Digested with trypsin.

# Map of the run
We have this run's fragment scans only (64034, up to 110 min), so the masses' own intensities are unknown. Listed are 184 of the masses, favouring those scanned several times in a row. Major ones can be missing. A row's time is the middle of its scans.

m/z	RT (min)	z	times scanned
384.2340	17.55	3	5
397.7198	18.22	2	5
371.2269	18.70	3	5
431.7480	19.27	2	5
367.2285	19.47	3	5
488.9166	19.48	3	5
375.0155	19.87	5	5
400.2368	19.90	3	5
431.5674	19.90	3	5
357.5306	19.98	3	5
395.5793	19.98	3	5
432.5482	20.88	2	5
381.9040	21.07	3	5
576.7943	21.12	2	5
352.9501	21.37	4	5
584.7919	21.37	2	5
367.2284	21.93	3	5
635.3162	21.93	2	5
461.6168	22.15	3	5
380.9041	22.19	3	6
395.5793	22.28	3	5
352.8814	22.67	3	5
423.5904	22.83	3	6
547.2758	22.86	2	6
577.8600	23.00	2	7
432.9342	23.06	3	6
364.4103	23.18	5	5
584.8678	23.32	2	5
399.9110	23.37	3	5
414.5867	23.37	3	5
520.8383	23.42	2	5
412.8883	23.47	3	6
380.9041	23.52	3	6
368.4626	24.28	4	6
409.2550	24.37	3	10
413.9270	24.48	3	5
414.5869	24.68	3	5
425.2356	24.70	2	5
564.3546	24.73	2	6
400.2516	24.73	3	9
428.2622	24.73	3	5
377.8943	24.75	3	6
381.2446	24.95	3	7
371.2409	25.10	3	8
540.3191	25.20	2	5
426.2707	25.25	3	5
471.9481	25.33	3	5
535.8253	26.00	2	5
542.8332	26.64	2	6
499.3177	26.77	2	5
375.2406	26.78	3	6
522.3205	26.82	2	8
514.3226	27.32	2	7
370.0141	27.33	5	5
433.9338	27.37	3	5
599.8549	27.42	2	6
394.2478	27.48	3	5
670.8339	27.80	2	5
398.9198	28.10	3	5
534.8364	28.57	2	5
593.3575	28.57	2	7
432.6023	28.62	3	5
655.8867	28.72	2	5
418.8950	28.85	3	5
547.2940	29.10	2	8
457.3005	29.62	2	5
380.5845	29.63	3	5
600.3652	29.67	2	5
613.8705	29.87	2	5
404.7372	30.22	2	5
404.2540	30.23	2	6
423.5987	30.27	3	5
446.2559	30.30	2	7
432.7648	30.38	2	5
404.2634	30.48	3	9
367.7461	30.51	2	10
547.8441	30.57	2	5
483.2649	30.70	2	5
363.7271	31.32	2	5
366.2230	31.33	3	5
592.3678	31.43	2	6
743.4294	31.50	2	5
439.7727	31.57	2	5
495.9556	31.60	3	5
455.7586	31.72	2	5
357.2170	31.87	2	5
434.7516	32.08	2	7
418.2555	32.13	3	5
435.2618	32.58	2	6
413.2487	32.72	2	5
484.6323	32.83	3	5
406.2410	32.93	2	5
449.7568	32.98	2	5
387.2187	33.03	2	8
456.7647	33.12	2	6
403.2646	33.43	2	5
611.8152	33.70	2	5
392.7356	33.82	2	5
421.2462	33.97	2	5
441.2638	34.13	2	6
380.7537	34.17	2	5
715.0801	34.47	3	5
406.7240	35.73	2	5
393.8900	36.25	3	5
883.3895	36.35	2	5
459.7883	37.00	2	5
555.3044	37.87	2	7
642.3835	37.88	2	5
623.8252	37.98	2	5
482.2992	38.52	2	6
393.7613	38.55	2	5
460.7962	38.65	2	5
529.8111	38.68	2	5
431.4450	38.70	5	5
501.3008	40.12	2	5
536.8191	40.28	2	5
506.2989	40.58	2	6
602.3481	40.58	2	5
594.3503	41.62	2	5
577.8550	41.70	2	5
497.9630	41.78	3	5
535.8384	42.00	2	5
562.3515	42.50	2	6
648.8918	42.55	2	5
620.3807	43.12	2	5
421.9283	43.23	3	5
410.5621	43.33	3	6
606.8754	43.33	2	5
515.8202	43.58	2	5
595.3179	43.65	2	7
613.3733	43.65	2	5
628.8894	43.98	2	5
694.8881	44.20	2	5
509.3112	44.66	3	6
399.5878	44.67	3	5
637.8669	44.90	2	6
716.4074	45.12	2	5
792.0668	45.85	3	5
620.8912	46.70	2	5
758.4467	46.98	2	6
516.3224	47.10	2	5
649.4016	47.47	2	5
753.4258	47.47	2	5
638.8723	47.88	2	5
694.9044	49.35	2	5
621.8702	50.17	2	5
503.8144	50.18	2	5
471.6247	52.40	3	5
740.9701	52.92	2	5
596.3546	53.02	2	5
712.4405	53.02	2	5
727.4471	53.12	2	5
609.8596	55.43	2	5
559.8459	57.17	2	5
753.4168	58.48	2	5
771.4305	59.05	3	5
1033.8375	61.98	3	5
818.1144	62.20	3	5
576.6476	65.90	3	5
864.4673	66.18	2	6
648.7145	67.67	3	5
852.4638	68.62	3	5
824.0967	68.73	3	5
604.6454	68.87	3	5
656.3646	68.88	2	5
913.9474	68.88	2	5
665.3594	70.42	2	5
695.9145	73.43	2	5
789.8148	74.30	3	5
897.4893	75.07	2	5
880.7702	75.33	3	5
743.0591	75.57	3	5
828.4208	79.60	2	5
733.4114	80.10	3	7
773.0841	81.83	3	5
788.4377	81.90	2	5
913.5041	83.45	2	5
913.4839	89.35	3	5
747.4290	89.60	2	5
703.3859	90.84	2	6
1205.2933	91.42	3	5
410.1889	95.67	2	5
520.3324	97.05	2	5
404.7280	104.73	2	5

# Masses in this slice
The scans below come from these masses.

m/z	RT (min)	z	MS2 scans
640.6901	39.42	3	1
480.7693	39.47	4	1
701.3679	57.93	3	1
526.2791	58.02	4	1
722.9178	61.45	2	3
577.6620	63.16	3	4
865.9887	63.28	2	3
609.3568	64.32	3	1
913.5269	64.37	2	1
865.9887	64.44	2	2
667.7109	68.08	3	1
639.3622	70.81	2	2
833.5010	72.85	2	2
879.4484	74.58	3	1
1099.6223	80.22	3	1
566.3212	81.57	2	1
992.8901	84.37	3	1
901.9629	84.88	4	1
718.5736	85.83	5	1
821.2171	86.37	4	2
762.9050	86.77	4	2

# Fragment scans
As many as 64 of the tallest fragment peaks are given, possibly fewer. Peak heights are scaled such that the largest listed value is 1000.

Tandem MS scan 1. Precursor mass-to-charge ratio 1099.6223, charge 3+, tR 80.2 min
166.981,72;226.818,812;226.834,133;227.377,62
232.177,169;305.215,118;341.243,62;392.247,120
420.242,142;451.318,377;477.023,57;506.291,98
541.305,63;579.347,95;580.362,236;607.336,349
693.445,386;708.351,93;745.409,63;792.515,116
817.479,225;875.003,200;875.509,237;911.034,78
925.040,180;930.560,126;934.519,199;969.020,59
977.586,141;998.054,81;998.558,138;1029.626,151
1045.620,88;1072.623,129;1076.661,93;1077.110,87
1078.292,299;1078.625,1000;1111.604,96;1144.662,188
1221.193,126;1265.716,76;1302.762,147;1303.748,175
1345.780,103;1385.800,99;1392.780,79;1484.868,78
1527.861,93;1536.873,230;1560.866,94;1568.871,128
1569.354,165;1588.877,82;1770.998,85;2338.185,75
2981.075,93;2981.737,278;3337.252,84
Fragment matches: 451.318 y1 +K(tmtpro); 580.362 y2 +E; 693.445 y3 +L; 792.515 y4 +V; 977.586 y6 +NA; 1076.661 y7 +V; 1302.762 y9 +PE; 1077.110 y14++; 1345.780 y19++; 392.247 b1 +(tmtpro)-S; 506.291 b2 +N; 607.336 b3 +T; 817.479 b5 +PI; 930.560 b6 +L; 1029.626 b7 +V; 1144.662 b8 +D; 875.003 b11++ +GK(tmtpro)D; 998.054 b13++ +VM(ox); 1385.800 y10-CH4SO; 1484.868 y11-CH4SO; 579.347 a3; 1078.292 p-CH4SO+++; 305.215 intact tag; 875.509 b11++ 13C; 998.558 b13++ 13C; 1078.625 p-CH4SO+++ 13C
ID: (tmtpro)-SNTPILVDGK(tmtpro)DVM(ox)PEVNAVLEK(tmtpro)
Confidence in the match: low
Close rivals: (tmtpro)-SNTPIIVDGK(tmtpro)DVM(ox)PEVNAVLEK(tmtpro) [low]
The I/L forms fit the peaks equally well.

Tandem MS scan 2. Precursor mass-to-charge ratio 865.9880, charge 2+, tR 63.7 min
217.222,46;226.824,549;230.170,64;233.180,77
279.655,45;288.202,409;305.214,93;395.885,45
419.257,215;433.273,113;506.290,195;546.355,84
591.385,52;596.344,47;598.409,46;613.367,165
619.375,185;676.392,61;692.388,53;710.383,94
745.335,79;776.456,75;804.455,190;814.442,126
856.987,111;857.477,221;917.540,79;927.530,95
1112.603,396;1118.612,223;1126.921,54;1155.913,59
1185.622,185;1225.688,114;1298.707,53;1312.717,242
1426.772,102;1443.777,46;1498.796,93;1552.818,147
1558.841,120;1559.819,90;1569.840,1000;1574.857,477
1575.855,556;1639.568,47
Fragment matches: 288.202 y2 +IR; 613.367 y5 +PVQ(deam); 814.442 y7 +SN; 927.530 y8 +L; 1112.603 y10 +GQ; 1225.688 y11 +I; 1312.717 y12 +S; 419.257 b1 +(tmtpro)-N; 506.290 b2 +S; 619.375 b3 +I; 676.392 b4 +G; 804.455 b5 +Q; 917.540 b6 +L; 1118.612 b8 +SN; 1443.777 b11 +PVQ(deam); 596.344 y5-NH3; 710.383 y6-NH3; 591.385 a3; 776.456 a5; 856.987 p-H2O++; 857.477 p-NH3++; 305.214 intact tag
ID: (tmtpro)-NSIGQLSNPVQ(deam)IR
Confidence in the match: high

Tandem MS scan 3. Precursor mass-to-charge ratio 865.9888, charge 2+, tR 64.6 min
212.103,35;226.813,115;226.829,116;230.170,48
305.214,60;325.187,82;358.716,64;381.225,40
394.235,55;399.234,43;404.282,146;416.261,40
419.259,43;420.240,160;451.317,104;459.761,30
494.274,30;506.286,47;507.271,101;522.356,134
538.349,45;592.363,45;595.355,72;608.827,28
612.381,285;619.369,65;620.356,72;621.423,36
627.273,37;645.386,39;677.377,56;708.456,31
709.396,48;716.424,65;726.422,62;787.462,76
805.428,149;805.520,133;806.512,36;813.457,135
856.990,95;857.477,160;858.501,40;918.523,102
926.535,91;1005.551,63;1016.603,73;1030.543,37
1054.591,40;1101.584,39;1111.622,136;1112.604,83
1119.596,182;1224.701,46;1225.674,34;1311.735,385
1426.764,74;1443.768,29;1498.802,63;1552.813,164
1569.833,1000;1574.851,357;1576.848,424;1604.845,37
Fragment matches: 416.261 y3 +QIR; 612.381 y5 +PV; 726.422 y6 +N; 813.457 y7 +S; 926.535 y8 +L; 1054.591 y9 +Q; 1111.622 y10 +G; 1224.701 y11 +I; 1311.735 y12 +S; 420.240 b1 +(tmtpro)-N(deam); 507.271 b2 +S; 620.356 b3 +I; 677.377 b4 +G; 805.428 b5 +Q; 918.523 b6 +L; 1005.551 b7 +S; 1119.596 b8 +N; 1443.768 b11 +PVQ; 399.234 y3-NH3; 595.355 y5-NH3; 709.396 y6-NH3; 1101.584 b8-H2O; 592.363 a3; 856.990 p-H2O++; 857.477 p-NH3++; 212.103 internal NP; 325.187 internal PVQ; 305.214 intact tag
ID: (tmtpro)-N(deam)SIGQLSNPVQIR
Confidence in the match: high

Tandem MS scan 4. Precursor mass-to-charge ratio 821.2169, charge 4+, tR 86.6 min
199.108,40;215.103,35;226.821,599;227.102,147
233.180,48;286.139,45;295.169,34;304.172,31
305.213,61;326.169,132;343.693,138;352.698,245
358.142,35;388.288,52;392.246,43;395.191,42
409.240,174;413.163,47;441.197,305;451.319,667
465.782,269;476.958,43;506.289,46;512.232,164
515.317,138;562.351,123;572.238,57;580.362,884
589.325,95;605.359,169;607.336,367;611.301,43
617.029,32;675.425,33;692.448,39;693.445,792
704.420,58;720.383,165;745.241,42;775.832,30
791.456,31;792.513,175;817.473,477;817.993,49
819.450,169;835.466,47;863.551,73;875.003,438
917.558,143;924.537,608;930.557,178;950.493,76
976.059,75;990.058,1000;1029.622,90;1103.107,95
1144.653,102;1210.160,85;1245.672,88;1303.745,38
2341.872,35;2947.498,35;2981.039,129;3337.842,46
Fragment matches: 451.319 y1 +K(tmtpro); 580.362 y2 +E; 693.445 y3 +L; 792.513 y4 +V; 863.551 y5 +A; 1303.745 y9; 392.246 b1 +(tmtpro)-S; 506.289 b2 +N; 607.336 b3 +T; 817.473 b5 +PI; 930.557 b6 +L; 1029.622 b7 +V; 1144.653 b8 +D; 875.003 b11++ +GK(tmtpro)D; 924.537 b12++ +V; 990.058 b13++ +M; 1103.107 b15++ +PE; 1210.160 b17++ +VN(deam); 1245.672 b18++ +A; 562.351 y2-H2O; 589.325 b3-H2O; 199.108 internal TP; 215.103 internal VD; 227.102 internal PE; 286.139 internal VN(deam)A; 326.169 internal PEV; 358.142 internal MPE; 441.197 internal PEVN(deam); 512.232 internal PEVN(deam)A; 605.359 internal DGK(tmtpro); 611.301 internal PEVN(deam)AV; 704.420 internal VDGK(tmtpro); 720.383 internal DGK(tmtpro)D; 305.213 intact tag
ID: (tmtpro)-SNTPILVDGK(tmtpro)DVMPEVN(deam)AVLEK(tmtpro)
Confidence in the match: low
Close rivals: (tmtpro)-SNTPIIVDGK(tmtpro)DVMPEVN(deam)AVLEK(tmtpro) [low]
The I/L forms fit the peaks equally well.

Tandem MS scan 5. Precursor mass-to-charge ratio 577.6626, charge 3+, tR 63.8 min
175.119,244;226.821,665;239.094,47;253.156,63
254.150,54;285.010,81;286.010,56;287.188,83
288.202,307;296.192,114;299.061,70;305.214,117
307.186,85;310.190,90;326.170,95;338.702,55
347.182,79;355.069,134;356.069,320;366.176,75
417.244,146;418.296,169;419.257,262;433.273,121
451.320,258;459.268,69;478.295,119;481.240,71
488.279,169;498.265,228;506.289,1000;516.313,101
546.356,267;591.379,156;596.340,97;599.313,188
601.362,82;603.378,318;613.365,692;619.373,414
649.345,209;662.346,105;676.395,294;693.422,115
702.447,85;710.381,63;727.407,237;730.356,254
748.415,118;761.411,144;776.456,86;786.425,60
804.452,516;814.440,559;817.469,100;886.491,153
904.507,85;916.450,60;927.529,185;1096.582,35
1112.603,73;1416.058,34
Same neutral mass as scan 2, at another charge and at about the same time. Shared peaks include that scan's b3, b4, b5, y2, y5, y7, y8 and y10.
Fragment matches: 175.119 y1 +R; 288.202 y2 +I; 417.244 y3 +Q(deam); 516.313 y4 +V; 613.365 y5 +P; 307.186 y5++; 727.407 y6 +N; 814.440 y7 +S; 927.529 y8 +L; 1112.603 y10 +GQ; 419.257 b1 +(tmtpro)-N; 506.289 b2 +S; 619.373 b3 +I; 676.395 b4 +G; 804.452 b5 +Q; 596.340 y5-NH3; 710.381 y6-NH3; 488.279 b2-H2O; 601.362 b3-H2O; 478.295 a2; 591.379 a3; 776.456 a5; 326.170 internal PVQ(deam); 305.214 intact tag
ID: (tmtpro)-NSIGQLSNPVQ(deam)IR
Confidence in the match: high

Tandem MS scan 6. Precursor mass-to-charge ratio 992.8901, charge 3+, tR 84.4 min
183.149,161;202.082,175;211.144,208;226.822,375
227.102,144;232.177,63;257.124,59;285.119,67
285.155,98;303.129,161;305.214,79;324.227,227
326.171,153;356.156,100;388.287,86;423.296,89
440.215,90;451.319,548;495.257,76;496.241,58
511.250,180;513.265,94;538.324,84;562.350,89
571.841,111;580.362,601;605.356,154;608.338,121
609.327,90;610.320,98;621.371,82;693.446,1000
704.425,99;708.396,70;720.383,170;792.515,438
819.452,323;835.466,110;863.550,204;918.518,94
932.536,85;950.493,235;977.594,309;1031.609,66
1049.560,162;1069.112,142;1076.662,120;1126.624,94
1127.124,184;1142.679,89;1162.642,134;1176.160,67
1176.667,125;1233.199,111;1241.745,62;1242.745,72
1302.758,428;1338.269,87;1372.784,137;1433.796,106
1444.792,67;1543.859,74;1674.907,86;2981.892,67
Fragment matches: 451.319 y1 +K(tmtpro); 580.362 y2 +E; 693.446 y3 +L; 792.515 y4 +V; 863.550 y5 +A; 977.594 y6 +N; 1076.662 y7 +V; 1302.758 y9 +PE; 1433.796 y10 +M; 1069.112 y14++; 1126.624 y15++ +D; 1176.160 y16++ +V; 202.082 b2 +SN; 303.129 b3 +T; 513.265 b5 +PI; 1444.792 b11; 1543.859 b12 +V; 1674.907 b13 +M; 562.350 y2-H2O; 285.119 b3-H2O; 495.257 b5-H2O; 496.241 b5-NH3; 608.338 b6-H2O; 609.327 b6-NH3; 708.396 b7-NH3; 183.149 internal PI-CO; 211.144 internal PI; 227.102 internal PE; 285.155 internal VNA; 324.227 internal PIL; 326.171 internal PEV; 423.296 internal PILV; 440.215 internal PEVN; 511.250 internal PEVNA; 538.324 internal PILVD; 605.356 internal DGK(tmtpro); 610.320 internal PEVNAV; 704.425 internal VDGK(tmtpro); 720.383 internal DGK(tmtpro)D; 305.214 intact tag; 1127.124 y15++ 13C; 1176.667 y16++ 13C
ID: SNTPILVDGK(tmtpro)DVMPEVNAVLEK(tmtpro)
Confidence in the match: low
Close rivals: SNTPIIVDGK(tmtpro)DVMPEVNAVLEK(tmtpro) [low]
The I/L forms fit the peaks equally well.

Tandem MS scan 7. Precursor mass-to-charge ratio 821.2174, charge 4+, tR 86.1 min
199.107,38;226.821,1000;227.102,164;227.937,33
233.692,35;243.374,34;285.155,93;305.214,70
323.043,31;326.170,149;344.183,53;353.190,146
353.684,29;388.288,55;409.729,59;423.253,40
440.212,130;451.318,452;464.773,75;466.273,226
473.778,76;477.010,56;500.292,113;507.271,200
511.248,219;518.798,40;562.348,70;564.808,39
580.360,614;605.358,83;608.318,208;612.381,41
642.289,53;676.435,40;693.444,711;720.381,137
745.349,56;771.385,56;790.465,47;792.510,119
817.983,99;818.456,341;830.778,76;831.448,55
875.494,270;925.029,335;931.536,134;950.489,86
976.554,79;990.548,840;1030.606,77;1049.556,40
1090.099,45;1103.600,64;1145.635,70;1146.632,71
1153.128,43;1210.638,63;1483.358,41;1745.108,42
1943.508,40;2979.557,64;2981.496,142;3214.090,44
Fragment matches: 451.318 y1 +K(tmtpro); 580.360 y2 +E; 693.444 y3 +L; 792.510 y4 +V; 507.271 b2 +(tmtpro)-SN(deam); 608.318 b3 +T; 818.456 b5 +PI; 931.536 b6 +L; 1030.606 b7 +V; 1145.635 b8 +D; 817.983 b10++ +GK(tmtpro); 875.494 b11++ +D; 925.029 b12++ +V; 990.548 b13++ +M; 1103.600 b15++ +PE; 1153.128 b16++ +V; 562.348 y2-H2O; 790.465 a5; 199.107 internal TP; 227.102 internal PE; 285.155 internal VNA; 326.170 internal PEV; 440.212 internal PEVN; 511.248 internal PEVNA; 605.358 internal DGK(tmtpro); 720.381 internal DGK(tmtpro)D; 305.214 intact tag; 1146.632 b8 13C
ID: (tmtpro)-SN(deam)TPILVDGK(tmtpro)DVMPEVNAVLEK(tmtpro)
Confidence in the match: low
Close rivals: (tmtpro)-SN(deam)TPIIVDGK(tmtpro)DVMPEVNAVLEK(tmtpro) [low]
The I/L forms fit the peaks equally well.

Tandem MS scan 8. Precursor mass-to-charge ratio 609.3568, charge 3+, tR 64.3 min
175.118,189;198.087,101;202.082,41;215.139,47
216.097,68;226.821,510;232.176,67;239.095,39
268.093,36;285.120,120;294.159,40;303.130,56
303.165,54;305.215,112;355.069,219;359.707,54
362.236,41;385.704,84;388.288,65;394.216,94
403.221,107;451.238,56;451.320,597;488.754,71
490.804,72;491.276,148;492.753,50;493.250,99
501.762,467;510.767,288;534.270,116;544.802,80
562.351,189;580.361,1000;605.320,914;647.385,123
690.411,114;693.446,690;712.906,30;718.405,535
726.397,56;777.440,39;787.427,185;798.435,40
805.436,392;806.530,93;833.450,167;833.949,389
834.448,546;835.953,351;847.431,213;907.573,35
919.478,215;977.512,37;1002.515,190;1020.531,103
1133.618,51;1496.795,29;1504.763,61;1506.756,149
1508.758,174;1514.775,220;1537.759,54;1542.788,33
Fragment matches: 451.320 y1 +K(tmtpro); 580.361 y2 +E; 693.446 y3 +I; 806.530 y4 +L; 907.573 y5 +T; 362.236 b1 +(tmtpro)-G; 491.276 b2 +E; 605.320 b3 +N; 718.405 b4 +L; 805.436 b5 +S; 919.478 b6 +N; 1020.531 b7 +T; 1133.618 b8 +L; 562.351 y2-H2O; 787.427 b5-H2O; 1002.515 b7-H2O; 690.411 a4; 777.440 a5; 198.087 internal NT-H2O; 202.082 internal SN; 215.139 internal TL; 216.097 internal NT; 285.120 internal SNT-H2O; 303.130 internal SNT; 305.215 intact tag
ID: (tmtpro)-GENLSNTLIEK(tmtpro)
Confidence in the match: high

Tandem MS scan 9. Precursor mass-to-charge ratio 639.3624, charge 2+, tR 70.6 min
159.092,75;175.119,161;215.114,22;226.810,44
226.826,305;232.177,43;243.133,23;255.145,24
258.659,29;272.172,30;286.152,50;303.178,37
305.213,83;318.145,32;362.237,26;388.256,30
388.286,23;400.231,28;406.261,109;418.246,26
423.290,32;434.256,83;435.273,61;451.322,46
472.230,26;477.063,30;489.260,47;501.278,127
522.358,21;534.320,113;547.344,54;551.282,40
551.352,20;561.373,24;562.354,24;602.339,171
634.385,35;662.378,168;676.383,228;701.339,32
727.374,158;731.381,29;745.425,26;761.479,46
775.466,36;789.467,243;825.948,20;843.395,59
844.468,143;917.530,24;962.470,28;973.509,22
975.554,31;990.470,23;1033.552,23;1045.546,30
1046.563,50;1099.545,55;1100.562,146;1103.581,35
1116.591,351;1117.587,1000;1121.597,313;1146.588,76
Fragment matches: 175.119 y1 +R; 303.178 y3 +AG; 489.260 y4 +W; 602.339 y5 +I; 731.381 y6 +E; 844.468 y7 +L; 434.256 b1 +(tmtpro)-E; 547.344 b2 +L; 676.383 b3 +E; 789.467 b4 +I; 975.554 b5 +W; 215.114 y2-NH3; 286.152 y3-NH3; 472.230 y4-NH3; 406.261 a1; 159.092 immonium W; 305.213 intact tag
ID: (tmtpro)-ELEIWAGR
Confidence in the match: high

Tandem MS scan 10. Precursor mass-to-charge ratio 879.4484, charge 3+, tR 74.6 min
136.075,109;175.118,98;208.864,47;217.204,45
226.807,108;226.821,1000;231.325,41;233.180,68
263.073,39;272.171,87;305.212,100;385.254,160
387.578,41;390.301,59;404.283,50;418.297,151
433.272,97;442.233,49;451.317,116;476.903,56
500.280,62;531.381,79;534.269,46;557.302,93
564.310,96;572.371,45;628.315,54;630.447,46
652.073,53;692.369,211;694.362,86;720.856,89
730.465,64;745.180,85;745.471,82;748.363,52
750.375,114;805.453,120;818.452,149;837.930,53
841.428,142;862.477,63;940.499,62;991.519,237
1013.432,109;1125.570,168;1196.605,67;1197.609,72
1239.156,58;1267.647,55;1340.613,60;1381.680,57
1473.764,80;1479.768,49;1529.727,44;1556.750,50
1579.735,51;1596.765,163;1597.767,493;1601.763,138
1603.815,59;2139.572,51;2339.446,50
Fragment matches: 175.118 y1 +R; 272.171 y2 +P; 385.254 y3 +I; 500.280 y4 +D; 557.302 y5 +G; 694.362 y6 +H; 841.428 y7 +F; 940.499 y8 +V; 1125.570 y10 +GQ; 1196.605 y11 +A; 1267.647 y12 +A; 1381.680 y13 +N; 433.272 b1 +(tmtpro)-Q; 564.310 b2 +M; 692.369 b3 +Q; 805.453 b4 +I; 862.477 b5 +G; 991.519 b6 +E; 136.075 immonium Y; 305.212 intact tag; 1197.609 y11 13C
ID: (tmtpro)-QMQIGEYTNAAGQVFHGDIPR
Confidence in the match: high

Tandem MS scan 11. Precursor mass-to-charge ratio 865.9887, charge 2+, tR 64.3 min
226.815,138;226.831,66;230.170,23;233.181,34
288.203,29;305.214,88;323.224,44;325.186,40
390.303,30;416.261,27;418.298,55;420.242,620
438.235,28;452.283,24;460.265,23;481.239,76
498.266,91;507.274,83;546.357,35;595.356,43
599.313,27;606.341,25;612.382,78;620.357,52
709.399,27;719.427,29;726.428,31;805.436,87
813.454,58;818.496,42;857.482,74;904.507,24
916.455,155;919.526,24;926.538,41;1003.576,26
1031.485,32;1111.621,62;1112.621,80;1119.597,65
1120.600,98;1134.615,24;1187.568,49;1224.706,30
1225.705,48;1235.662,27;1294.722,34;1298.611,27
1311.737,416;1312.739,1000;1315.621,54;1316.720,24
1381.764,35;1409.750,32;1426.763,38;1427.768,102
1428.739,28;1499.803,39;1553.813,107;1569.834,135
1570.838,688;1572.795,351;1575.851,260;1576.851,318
The same precursor as scan 3 and at about the same time. Shared peaks include scan 3's y3, y5, y6, y7, y8, y10, y11 and y12.
Fragment matches: 288.203 y2 +IR; 416.261 y3 +Q; 612.382 y5 +PV; 726.428 y6 +N; 813.454 y7 +S; 926.538 y8 +L; 1111.621 y10 +GQ; 1224.706 y11 +I; 1311.737 y12 +S; 420.242 b1 +(tmtpro)-N(deam); 507.274 b2 +S; 620.357 b3 +I; 805.436 b5 +GQ; 1119.597 b8 +LSN; 595.356 y5-NH3; 709.399 y6-NH3; 1294.722 y12-NH3; 857.482 p-NH3++; 325.186 internal PVQ; 305.214 intact tag; 1112.621 y10 13C
ID: (tmtpro)-N(deam)SIGQLSNPVQIR
Confidence in the match: high

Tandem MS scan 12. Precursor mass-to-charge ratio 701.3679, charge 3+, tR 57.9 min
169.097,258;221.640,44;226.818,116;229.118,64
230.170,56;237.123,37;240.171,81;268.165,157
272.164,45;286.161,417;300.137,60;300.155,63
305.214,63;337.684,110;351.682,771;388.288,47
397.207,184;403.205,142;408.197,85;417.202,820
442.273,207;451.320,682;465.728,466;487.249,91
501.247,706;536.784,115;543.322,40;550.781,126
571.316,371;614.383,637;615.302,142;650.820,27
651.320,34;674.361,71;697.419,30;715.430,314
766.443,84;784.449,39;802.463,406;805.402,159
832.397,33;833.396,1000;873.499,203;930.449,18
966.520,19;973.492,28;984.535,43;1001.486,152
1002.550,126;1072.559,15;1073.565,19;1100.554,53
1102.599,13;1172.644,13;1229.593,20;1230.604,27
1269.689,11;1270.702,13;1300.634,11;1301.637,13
Fragment matches: 451.320 y1 +K(tmtpro); 614.383 y2 +Y; 715.430 y3 +T; 802.463 y4 +S; 873.499 y5 +A; 1002.550 y6 +E; 1172.644 y8 +AV; 1269.689 y9 +P; 442.273 b1 +(tmtpro)-H; 221.640 b1++; 571.316 b2 +E; 286.161 b2++; 351.682 b3++ +M; 833.396 b4 +M; 417.202 b4++; 930.449 b5 +P; 465.728 b5++; 1001.486 b6 +A; 501.247 b6++; 1100.554 b7 +V; 550.781 b7++; 1229.593 b8 +E; 615.302 b8++; 1300.634 b9 +A; 650.820 b9++; 697.419 y3-H2O; 784.449 y4-H2O; 984.535 y6-H2O; 408.197 b4-H2O++; 543.322 a2; 674.361 a3; 805.402 a4; 973.492 a6; 1072.559 a7; 169.097 internal PA; 229.118 internal VE; 268.165 internal PAV; 300.137 internal MPA; 300.155 internal AVE; 397.207 internal PAVE; 305.214 intact tag; 651.320 b9++ 13C; 1073.565 a7 13C; 1230.604 b8 13C; 1270.702 y9 13C; 1301.637 b9 13C
ID: (tmtpro)-HEMMPAVEASTYK(tmtpro)
Confidence in the match: high

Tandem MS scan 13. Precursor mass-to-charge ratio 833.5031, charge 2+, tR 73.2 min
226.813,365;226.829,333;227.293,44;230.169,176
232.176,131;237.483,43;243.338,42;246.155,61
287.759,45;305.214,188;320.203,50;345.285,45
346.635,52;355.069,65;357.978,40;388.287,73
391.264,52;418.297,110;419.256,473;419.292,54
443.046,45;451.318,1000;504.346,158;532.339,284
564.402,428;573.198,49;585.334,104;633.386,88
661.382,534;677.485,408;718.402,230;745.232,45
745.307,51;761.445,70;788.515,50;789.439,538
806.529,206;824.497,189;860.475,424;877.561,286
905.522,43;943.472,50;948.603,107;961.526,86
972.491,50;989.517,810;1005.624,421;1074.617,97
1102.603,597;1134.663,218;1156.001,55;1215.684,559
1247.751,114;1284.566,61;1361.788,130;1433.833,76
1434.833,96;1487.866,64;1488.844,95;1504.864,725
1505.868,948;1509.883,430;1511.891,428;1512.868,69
Fragment matches: 451.318 y1 +K(tmtpro); 564.402 y2 +I; 677.485 y3 +L; 806.529 y4 +E; 877.561 y5 +A; 948.603 y6 +A; 1005.624 y7 +G; 1134.663 y8 +E; 1247.751 y9 +L; 419.256 b1 +(tmtpro)-N; 532.339 b2 +L; 661.382 b3 +E; 718.402 b4 +G; 789.439 b5 +A; 860.475 b6 +A; 989.517 b7 +E; 1102.603 b8 +L; 1215.684 b9 +I; 788.515 y4-H2O; 972.491 b7-NH3; 391.264 a1; 504.346 a2; 633.386 a3; 761.445 a5; 961.526 a7; 824.497 p-H2O++; 305.214 intact tag
ID: (tmtpro)-NLEGAAELIK(tmtpro)
Confidence in the match: high

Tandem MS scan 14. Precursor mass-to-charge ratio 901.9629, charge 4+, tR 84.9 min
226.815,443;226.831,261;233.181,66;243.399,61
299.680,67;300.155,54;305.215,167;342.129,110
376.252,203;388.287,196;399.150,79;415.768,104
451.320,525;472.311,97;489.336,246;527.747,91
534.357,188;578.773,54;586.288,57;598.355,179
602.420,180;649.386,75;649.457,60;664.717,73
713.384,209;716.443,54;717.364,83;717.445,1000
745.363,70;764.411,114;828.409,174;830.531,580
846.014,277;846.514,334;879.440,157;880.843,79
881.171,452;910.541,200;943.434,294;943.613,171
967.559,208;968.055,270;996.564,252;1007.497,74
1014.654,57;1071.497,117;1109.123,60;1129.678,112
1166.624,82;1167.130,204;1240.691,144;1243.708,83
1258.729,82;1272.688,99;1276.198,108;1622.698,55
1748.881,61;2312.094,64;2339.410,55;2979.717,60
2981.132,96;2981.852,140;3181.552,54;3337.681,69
Fragment matches: 451.320 y1 +K(tmtpro); 598.355 y2 +M(ox); 299.680 y2++; 713.384 y3 +D; 828.409 y4 +D; 943.434 y5 +D; 1071.497 y6 +Q; 376.252 b1 +(tmtpro)-A; 489.336 b2 +L; 602.420 b3 +L; 717.445 b4 +D; 830.531 b5 +I; 943.613 b6 +L; 1014.654 b7 +A; 1129.678 b8 +D; 1258.729 b9 +E; 846.014 b10++ +K(tmtpro); 910.541 b11++ +E; 967.559 b12++ +N; 1109.123 b15++ +GPE; 1166.624 b16++ +D; 534.357 y2-CH4SO; 649.386 y3-CH4SO; 764.411 y4-CH4SO; 879.440 y5-CH4SO; 1007.497 y6-CH4SO; 300.155 internal LAD; 342.129 internal PED; 399.150 internal GPED; 305.215 intact tag; 846.514 b10++ 13C; 968.055 b12++ 13C; 1167.130 b16++ 13C
ID: (tmtpro)-ALLDILADEK(tmtpro)ENGPEDTTQDDDM(ox)K(tmtpro)
Confidence in the match: high

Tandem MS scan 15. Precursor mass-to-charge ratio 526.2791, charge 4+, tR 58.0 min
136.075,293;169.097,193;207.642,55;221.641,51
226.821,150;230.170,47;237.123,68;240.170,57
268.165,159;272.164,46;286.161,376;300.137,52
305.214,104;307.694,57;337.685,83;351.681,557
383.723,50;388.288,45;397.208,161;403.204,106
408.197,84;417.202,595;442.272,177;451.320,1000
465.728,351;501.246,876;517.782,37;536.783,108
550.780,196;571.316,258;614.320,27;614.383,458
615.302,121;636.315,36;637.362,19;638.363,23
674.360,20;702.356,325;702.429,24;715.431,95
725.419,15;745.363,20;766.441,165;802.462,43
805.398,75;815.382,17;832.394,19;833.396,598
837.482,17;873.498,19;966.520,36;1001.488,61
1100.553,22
Same neutral mass as scan 12, at another charge and at about the same time. Recurring here: that scan's b7, b7++, b8++, y1, y2, y3, y4 and y5.
Fragment matches: 451.320 y1 +K(tmtpro); 614.383 y2 +Y; 307.694 y2++; 715.431 y3 +T; 802.462 y4 +S; 873.498 y5 +A; 442.272 b1 +(tmtpro)-H; 221.641 b1++; 571.316 b2 +E; 286.161 b2++; 702.356 b3 +M; 351.681 b3++; 833.396 b4 +M; 417.202 b4++; 465.728 b5++ +P; 1001.488 b6 +A; 501.246 b6++; 1100.553 b7 +V; 550.780 b7++; 615.302 b8++ +E; 815.382 b4-H2O; 408.197 b4-H2O++; 674.360 a3; 805.398 a4; 169.097 internal PA; 268.165 internal PAV; 300.137 internal MPA; 397.208 internal PAVE; 136.075 immonium Y; 305.214 intact tag
ID: (tmtpro)-HEMMPAVEASTYK(tmtpro)
Confidence in the match: high

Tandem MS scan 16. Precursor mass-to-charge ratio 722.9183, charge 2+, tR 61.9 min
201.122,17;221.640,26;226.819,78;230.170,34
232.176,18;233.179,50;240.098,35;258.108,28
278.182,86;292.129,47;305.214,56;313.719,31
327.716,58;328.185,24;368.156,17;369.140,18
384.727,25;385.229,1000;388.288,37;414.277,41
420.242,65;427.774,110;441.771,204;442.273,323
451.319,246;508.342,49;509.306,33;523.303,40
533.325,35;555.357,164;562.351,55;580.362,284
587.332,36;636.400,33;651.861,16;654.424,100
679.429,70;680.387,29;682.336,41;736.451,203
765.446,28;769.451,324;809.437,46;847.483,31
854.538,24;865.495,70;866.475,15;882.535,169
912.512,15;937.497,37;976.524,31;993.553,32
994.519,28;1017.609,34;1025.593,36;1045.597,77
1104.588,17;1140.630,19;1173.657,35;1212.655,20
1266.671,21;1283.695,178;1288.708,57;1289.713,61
Fragment matches: 451.319 y1 +K(tmtpro); 508.342 y2 +G; 636.400 y3 +Q; 765.446 y4 +E; 912.512 y5 +F; 1025.593 y6 +L; 420.242 b1 +(tmtpro)-D; 533.325 b2 +L; 680.387 b3 +F; 809.437 b4 +E; 937.497 b5 +Q; 994.519 b6 +G; 305.214 intact tag
ID: (tmtpro)-DLFEQGK(tmtpro)
Confidence in the match: fairly high

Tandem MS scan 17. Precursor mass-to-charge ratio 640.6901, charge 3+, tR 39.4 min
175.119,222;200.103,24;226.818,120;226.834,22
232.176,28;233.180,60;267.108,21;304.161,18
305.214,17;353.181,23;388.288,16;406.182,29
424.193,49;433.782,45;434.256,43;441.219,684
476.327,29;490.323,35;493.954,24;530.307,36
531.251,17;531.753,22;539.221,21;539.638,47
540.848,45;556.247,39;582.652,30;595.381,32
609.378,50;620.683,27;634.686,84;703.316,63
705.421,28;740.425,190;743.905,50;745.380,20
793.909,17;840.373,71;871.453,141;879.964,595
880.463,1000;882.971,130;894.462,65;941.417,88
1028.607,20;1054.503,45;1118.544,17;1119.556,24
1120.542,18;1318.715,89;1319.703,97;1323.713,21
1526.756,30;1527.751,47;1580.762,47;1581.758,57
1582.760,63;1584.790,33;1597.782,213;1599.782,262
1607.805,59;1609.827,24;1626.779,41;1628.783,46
Fragment matches: 175.119 y1 +R; 304.161 y2 +E; 441.219 y3 +H; 556.247 y4 +D; 703.316 y5 +F; 840.373 y6 +H; 941.417 y7 +T; 1054.503 y8 +I; 743.905 y9++ +K(tmtpro); 434.256 b1 +(tmtpro)-E; 433.782 b2++ +K(tmtpro); 490.323 b3++ +I; 540.848 b4++ +T; 609.378 b5++ +H; 740.425 b7++ +FD; 424.193 y3-NH3; 539.221 y4-NH3; 634.686 p-H2O+++; 305.214 intact tag
ID: (tmtpro)-EK(tmtpro)ITHFDHER
Confidence in the match: high

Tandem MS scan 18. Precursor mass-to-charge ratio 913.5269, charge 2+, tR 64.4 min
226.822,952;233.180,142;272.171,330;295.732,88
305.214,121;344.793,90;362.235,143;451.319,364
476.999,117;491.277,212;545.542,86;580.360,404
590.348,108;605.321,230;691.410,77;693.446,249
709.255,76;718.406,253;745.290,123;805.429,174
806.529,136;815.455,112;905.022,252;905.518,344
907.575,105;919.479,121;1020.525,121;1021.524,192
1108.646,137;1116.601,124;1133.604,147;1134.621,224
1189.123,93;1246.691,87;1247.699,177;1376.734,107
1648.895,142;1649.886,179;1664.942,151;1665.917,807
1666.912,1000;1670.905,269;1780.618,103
The same neutral mass as scan 8, in a different charge state and at about the same time. Recurring here: that scan's b6, b7, b8, y1, y2, y3, y4 and y5.
Fragment matches: 451.319 y1 +K(tmtpro); 580.360 y2 +E; 693.446 y3 +I; 806.529 y4 +L; 907.575 y5 +T; 1108.646 y7 +SN; 362.235 b1 +(tmtpro)-G; 491.277 b2 +E; 605.321 b3 +N; 718.406 b4 +L; 805.429 b5 +S; 919.479 b6 +N; 1020.525 b7 +T; 1133.604 b8 +L; 1246.691 b9 +I; 905.022 p-NH3++; 305.214 intact tag; 905.518 p-NH3++ 13C
ID: (tmtpro)-GENLSNTLIEK(tmtpro)
Confidence in the match: high

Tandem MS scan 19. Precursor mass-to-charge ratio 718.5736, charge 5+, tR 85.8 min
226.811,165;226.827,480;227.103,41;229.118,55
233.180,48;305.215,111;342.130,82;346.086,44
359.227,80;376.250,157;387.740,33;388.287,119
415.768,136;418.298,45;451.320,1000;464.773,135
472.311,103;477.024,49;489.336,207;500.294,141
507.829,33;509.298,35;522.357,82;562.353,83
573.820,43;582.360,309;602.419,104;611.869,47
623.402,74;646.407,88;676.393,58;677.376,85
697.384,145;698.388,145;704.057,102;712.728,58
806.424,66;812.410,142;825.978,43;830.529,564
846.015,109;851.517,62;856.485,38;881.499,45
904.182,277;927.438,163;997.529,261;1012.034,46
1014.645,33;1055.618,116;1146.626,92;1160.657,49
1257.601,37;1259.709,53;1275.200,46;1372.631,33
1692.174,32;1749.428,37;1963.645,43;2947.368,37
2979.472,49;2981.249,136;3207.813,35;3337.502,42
Compared with scan 14, this peptide measures about 15.99 Da lighter. The peaks in common include scan 14's b1, b2, b3, b5, b7, b10++ and y1. Moved by the same mass: that scan's y2 to 582.360, y3 to 697.384, y4 to 812.410, y5 to 927.438.
Fragment matches: 451.320 y1 +K(tmtpro); 582.360 y2 +M; 697.384 y3 +D; 812.410 y4 +D; 927.438 y5 +D; 1257.601 y8 +TTQ; 1372.631 y9 +D; 376.250 b1 +(tmtpro)-A; 489.336 b2 +L; 602.419 b3 +L; 830.529 b5 +DI; 1014.645 b7 +LA; 846.015 b10++ +DEK(tmtpro); 227.103 internal PE; 229.118 internal LD; 342.130 internal PED; 346.086 internal DDD; 562.353 internal EK(tmtpro); 676.393 internal K(tmtpro)EN; 677.376 internal DEK(tmtpro); 806.424 internal DEK(tmtpro)E; 305.215 intact tag
ID: (tmtpro)-ALLDILADEK(tmtpro)ENGPEDTTQDDDMK(tmtpro)
Confidence in the match: high

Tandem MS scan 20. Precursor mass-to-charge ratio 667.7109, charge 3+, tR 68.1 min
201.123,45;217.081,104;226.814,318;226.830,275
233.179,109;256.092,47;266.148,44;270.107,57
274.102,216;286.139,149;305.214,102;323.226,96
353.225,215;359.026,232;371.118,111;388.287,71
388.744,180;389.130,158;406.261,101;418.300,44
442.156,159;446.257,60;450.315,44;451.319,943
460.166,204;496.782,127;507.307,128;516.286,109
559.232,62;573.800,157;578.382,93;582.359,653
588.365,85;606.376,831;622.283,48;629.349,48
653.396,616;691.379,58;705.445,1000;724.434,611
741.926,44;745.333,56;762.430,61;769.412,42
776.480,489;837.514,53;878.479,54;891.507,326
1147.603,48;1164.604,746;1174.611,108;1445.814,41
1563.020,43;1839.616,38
Fragment matches: 451.319 y1 +K(tmtpro); 582.359 y2 +M; 653.396 y3 +A; 724.434 y4 +A; 837.514 y5 +I; 406.261 b1 +(tmtpro)-T; 507.307 b2 +T; 606.376 b3 +V; 705.445 b4 +V; 776.480 b5 +A; 891.507 b6 +D; 1164.604 b9 +TGD; 588.365 b3-H2O; 578.382 a3; 201.123 internal TV; 217.081 internal DT; 256.092 internal DTG-H2O; 274.102 internal DTG; 286.139 internal VAD; 389.130 internal DTGD; 305.214 intact tag
ID: (tmtpro)-TTVVADTGDIAAMK(tmtpro)
Confidence in the match: high

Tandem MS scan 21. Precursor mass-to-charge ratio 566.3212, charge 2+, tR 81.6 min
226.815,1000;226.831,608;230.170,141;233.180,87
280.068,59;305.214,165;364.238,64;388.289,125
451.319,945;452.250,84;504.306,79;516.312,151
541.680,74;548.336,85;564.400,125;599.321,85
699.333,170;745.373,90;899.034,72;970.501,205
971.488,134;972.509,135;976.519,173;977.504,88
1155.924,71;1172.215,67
Fragment matches: nothing assigned
ID: no confident match

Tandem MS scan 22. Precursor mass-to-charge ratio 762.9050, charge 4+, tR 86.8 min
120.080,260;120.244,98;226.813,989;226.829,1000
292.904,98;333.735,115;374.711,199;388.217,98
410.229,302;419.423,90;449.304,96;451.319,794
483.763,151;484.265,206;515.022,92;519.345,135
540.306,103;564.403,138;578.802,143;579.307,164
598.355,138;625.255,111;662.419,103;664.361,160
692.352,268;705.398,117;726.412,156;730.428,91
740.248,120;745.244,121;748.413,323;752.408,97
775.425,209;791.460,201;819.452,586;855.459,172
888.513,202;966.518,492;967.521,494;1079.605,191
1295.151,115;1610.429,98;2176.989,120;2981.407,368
Fragment matches: 451.319 y1 +K(tmtpro); 598.355 y2 +M(ox); 726.412 y3 +Q; 855.459 y4 +E; 519.345 b2 +(tmtpro)-TL; 748.413 b4 +ND; 819.452 b5 +A; 966.518 b6 +F; 1079.605 b7 +I; 662.419 y3-CH4SO; 791.460 a5; 120.080 immonium F; 967.521 b6 13C
ID: (tmtpro)-TLNDAFIILDESQNTTIEQM(ox)K(tmtpro)
Confidence in the match: fairly high

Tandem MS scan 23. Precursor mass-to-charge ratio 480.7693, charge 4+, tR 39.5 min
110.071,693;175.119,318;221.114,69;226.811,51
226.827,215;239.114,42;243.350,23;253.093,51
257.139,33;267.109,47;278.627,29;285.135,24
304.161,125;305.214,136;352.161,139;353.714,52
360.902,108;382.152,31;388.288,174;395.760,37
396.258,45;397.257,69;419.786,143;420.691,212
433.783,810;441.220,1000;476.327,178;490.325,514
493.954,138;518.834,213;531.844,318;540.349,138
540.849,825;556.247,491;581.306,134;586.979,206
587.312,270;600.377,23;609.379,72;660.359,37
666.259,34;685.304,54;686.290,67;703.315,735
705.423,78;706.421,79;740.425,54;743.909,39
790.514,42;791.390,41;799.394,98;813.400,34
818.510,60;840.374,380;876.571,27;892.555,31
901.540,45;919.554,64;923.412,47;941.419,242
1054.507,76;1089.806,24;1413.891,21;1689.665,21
The same neutral mass as scan 17, in a different charge state and at about the same time. Recurring here: scan 17's y2, y3, y4, y5, y6, y7, y8 and y9++.
Fragment matches: 175.119 y1 +R; 304.161 y2 +E; 441.220 y3 +H; 221.114 y3++; 556.247 y4 +D; 278.627 y4++; 703.315 y5 +F; 352.161 y5++; 840.374 y6 +H; 420.691 y6++; 941.419 y7 +T; 1054.507 y8 +I; 743.909 y9++ +K(tmtpro); 433.783 b2++ +(tmtpro)-EK(tmtpro); 490.325 b3++ +I; 540.849 b4++ +T; 609.379 b5++ +H; 740.425 b7++ +FD; 493.954 b7+++; 685.304 y5-H2O; 686.290 y5-NH3; 923.412 y7-H2O; 531.844 b4-H2O++; 600.377 b5-H2O++; 239.114 internal TH; 253.093 internal DH; 257.139 internal HF-CO; 267.109 internal HE; 285.135 internal HF; 110.071 immonium H; 305.214 intact tag
ID: (tmtpro)-EK(tmtpro)ITHFDHER
Confidence in the match: high

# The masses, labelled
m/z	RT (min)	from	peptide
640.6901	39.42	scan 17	(tmtpro)-EK(tmtpro)ITHFDHER
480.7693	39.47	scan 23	(tmtpro)-EK(tmtpro)ITHFDHER
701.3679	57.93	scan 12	(tmtpro)-HEMMPAVEASTYK(tmtpro)
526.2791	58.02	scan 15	(tmtpro)-HEMMPAVEASTYK(tmtpro)
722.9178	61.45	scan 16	(tmtpro)-DLFEQGK(tmtpro)
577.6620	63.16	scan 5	(tmtpro)-NSIGQLSNPVQ(deam)IR
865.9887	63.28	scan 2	(tmtpro)-NSIGQLSNPVQ(deam)IR
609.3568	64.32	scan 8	(tmtpro)-GENLSNTLIEK(tmtpro)
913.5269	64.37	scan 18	(tmtpro)-GENLSNTLIEK(tmtpro)
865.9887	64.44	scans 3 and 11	(tmtpro)-N(deam)SIGQLSNPVQIR
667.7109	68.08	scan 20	(tmtpro)-TTVVADTGDIAAMK(tmtpro)
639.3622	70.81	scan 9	(tmtpro)-ELEIWAGR
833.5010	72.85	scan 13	(tmtpro)-NLEGAAELIK(tmtpro)
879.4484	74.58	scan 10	(tmtpro)-QMQIGEYTNAAGQVFHGDIPR
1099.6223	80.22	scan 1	(tmtpro)-SNTPILVDGK(tmtpro)DVM(ox)PEVNAVLEK(tmtpro) (I or L uncertain)
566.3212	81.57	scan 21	unknown
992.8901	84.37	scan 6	SNTPILVDGK(tmtpro)DVMPEVNAVLEK(tmtpro) (I or L uncertain)
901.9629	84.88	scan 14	(tmtpro)-ALLDILADEK(tmtpro)ENGPEDTTQDDDM(ox)K(tmtpro)
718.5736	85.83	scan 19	(tmtpro)-ALLDILADEK(tmtpro)ENGPEDTTQDDDMK(tmtpro)
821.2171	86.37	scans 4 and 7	(tmtpro)-SN(deam)TPILVDGK(tmtpro)DVMPEVNAVLEK(tmtpro) (I or L uncertain)
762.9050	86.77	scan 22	(tmtpro)-TLNDAFIILDESQNTTIEQM(ox)K(tmtpro)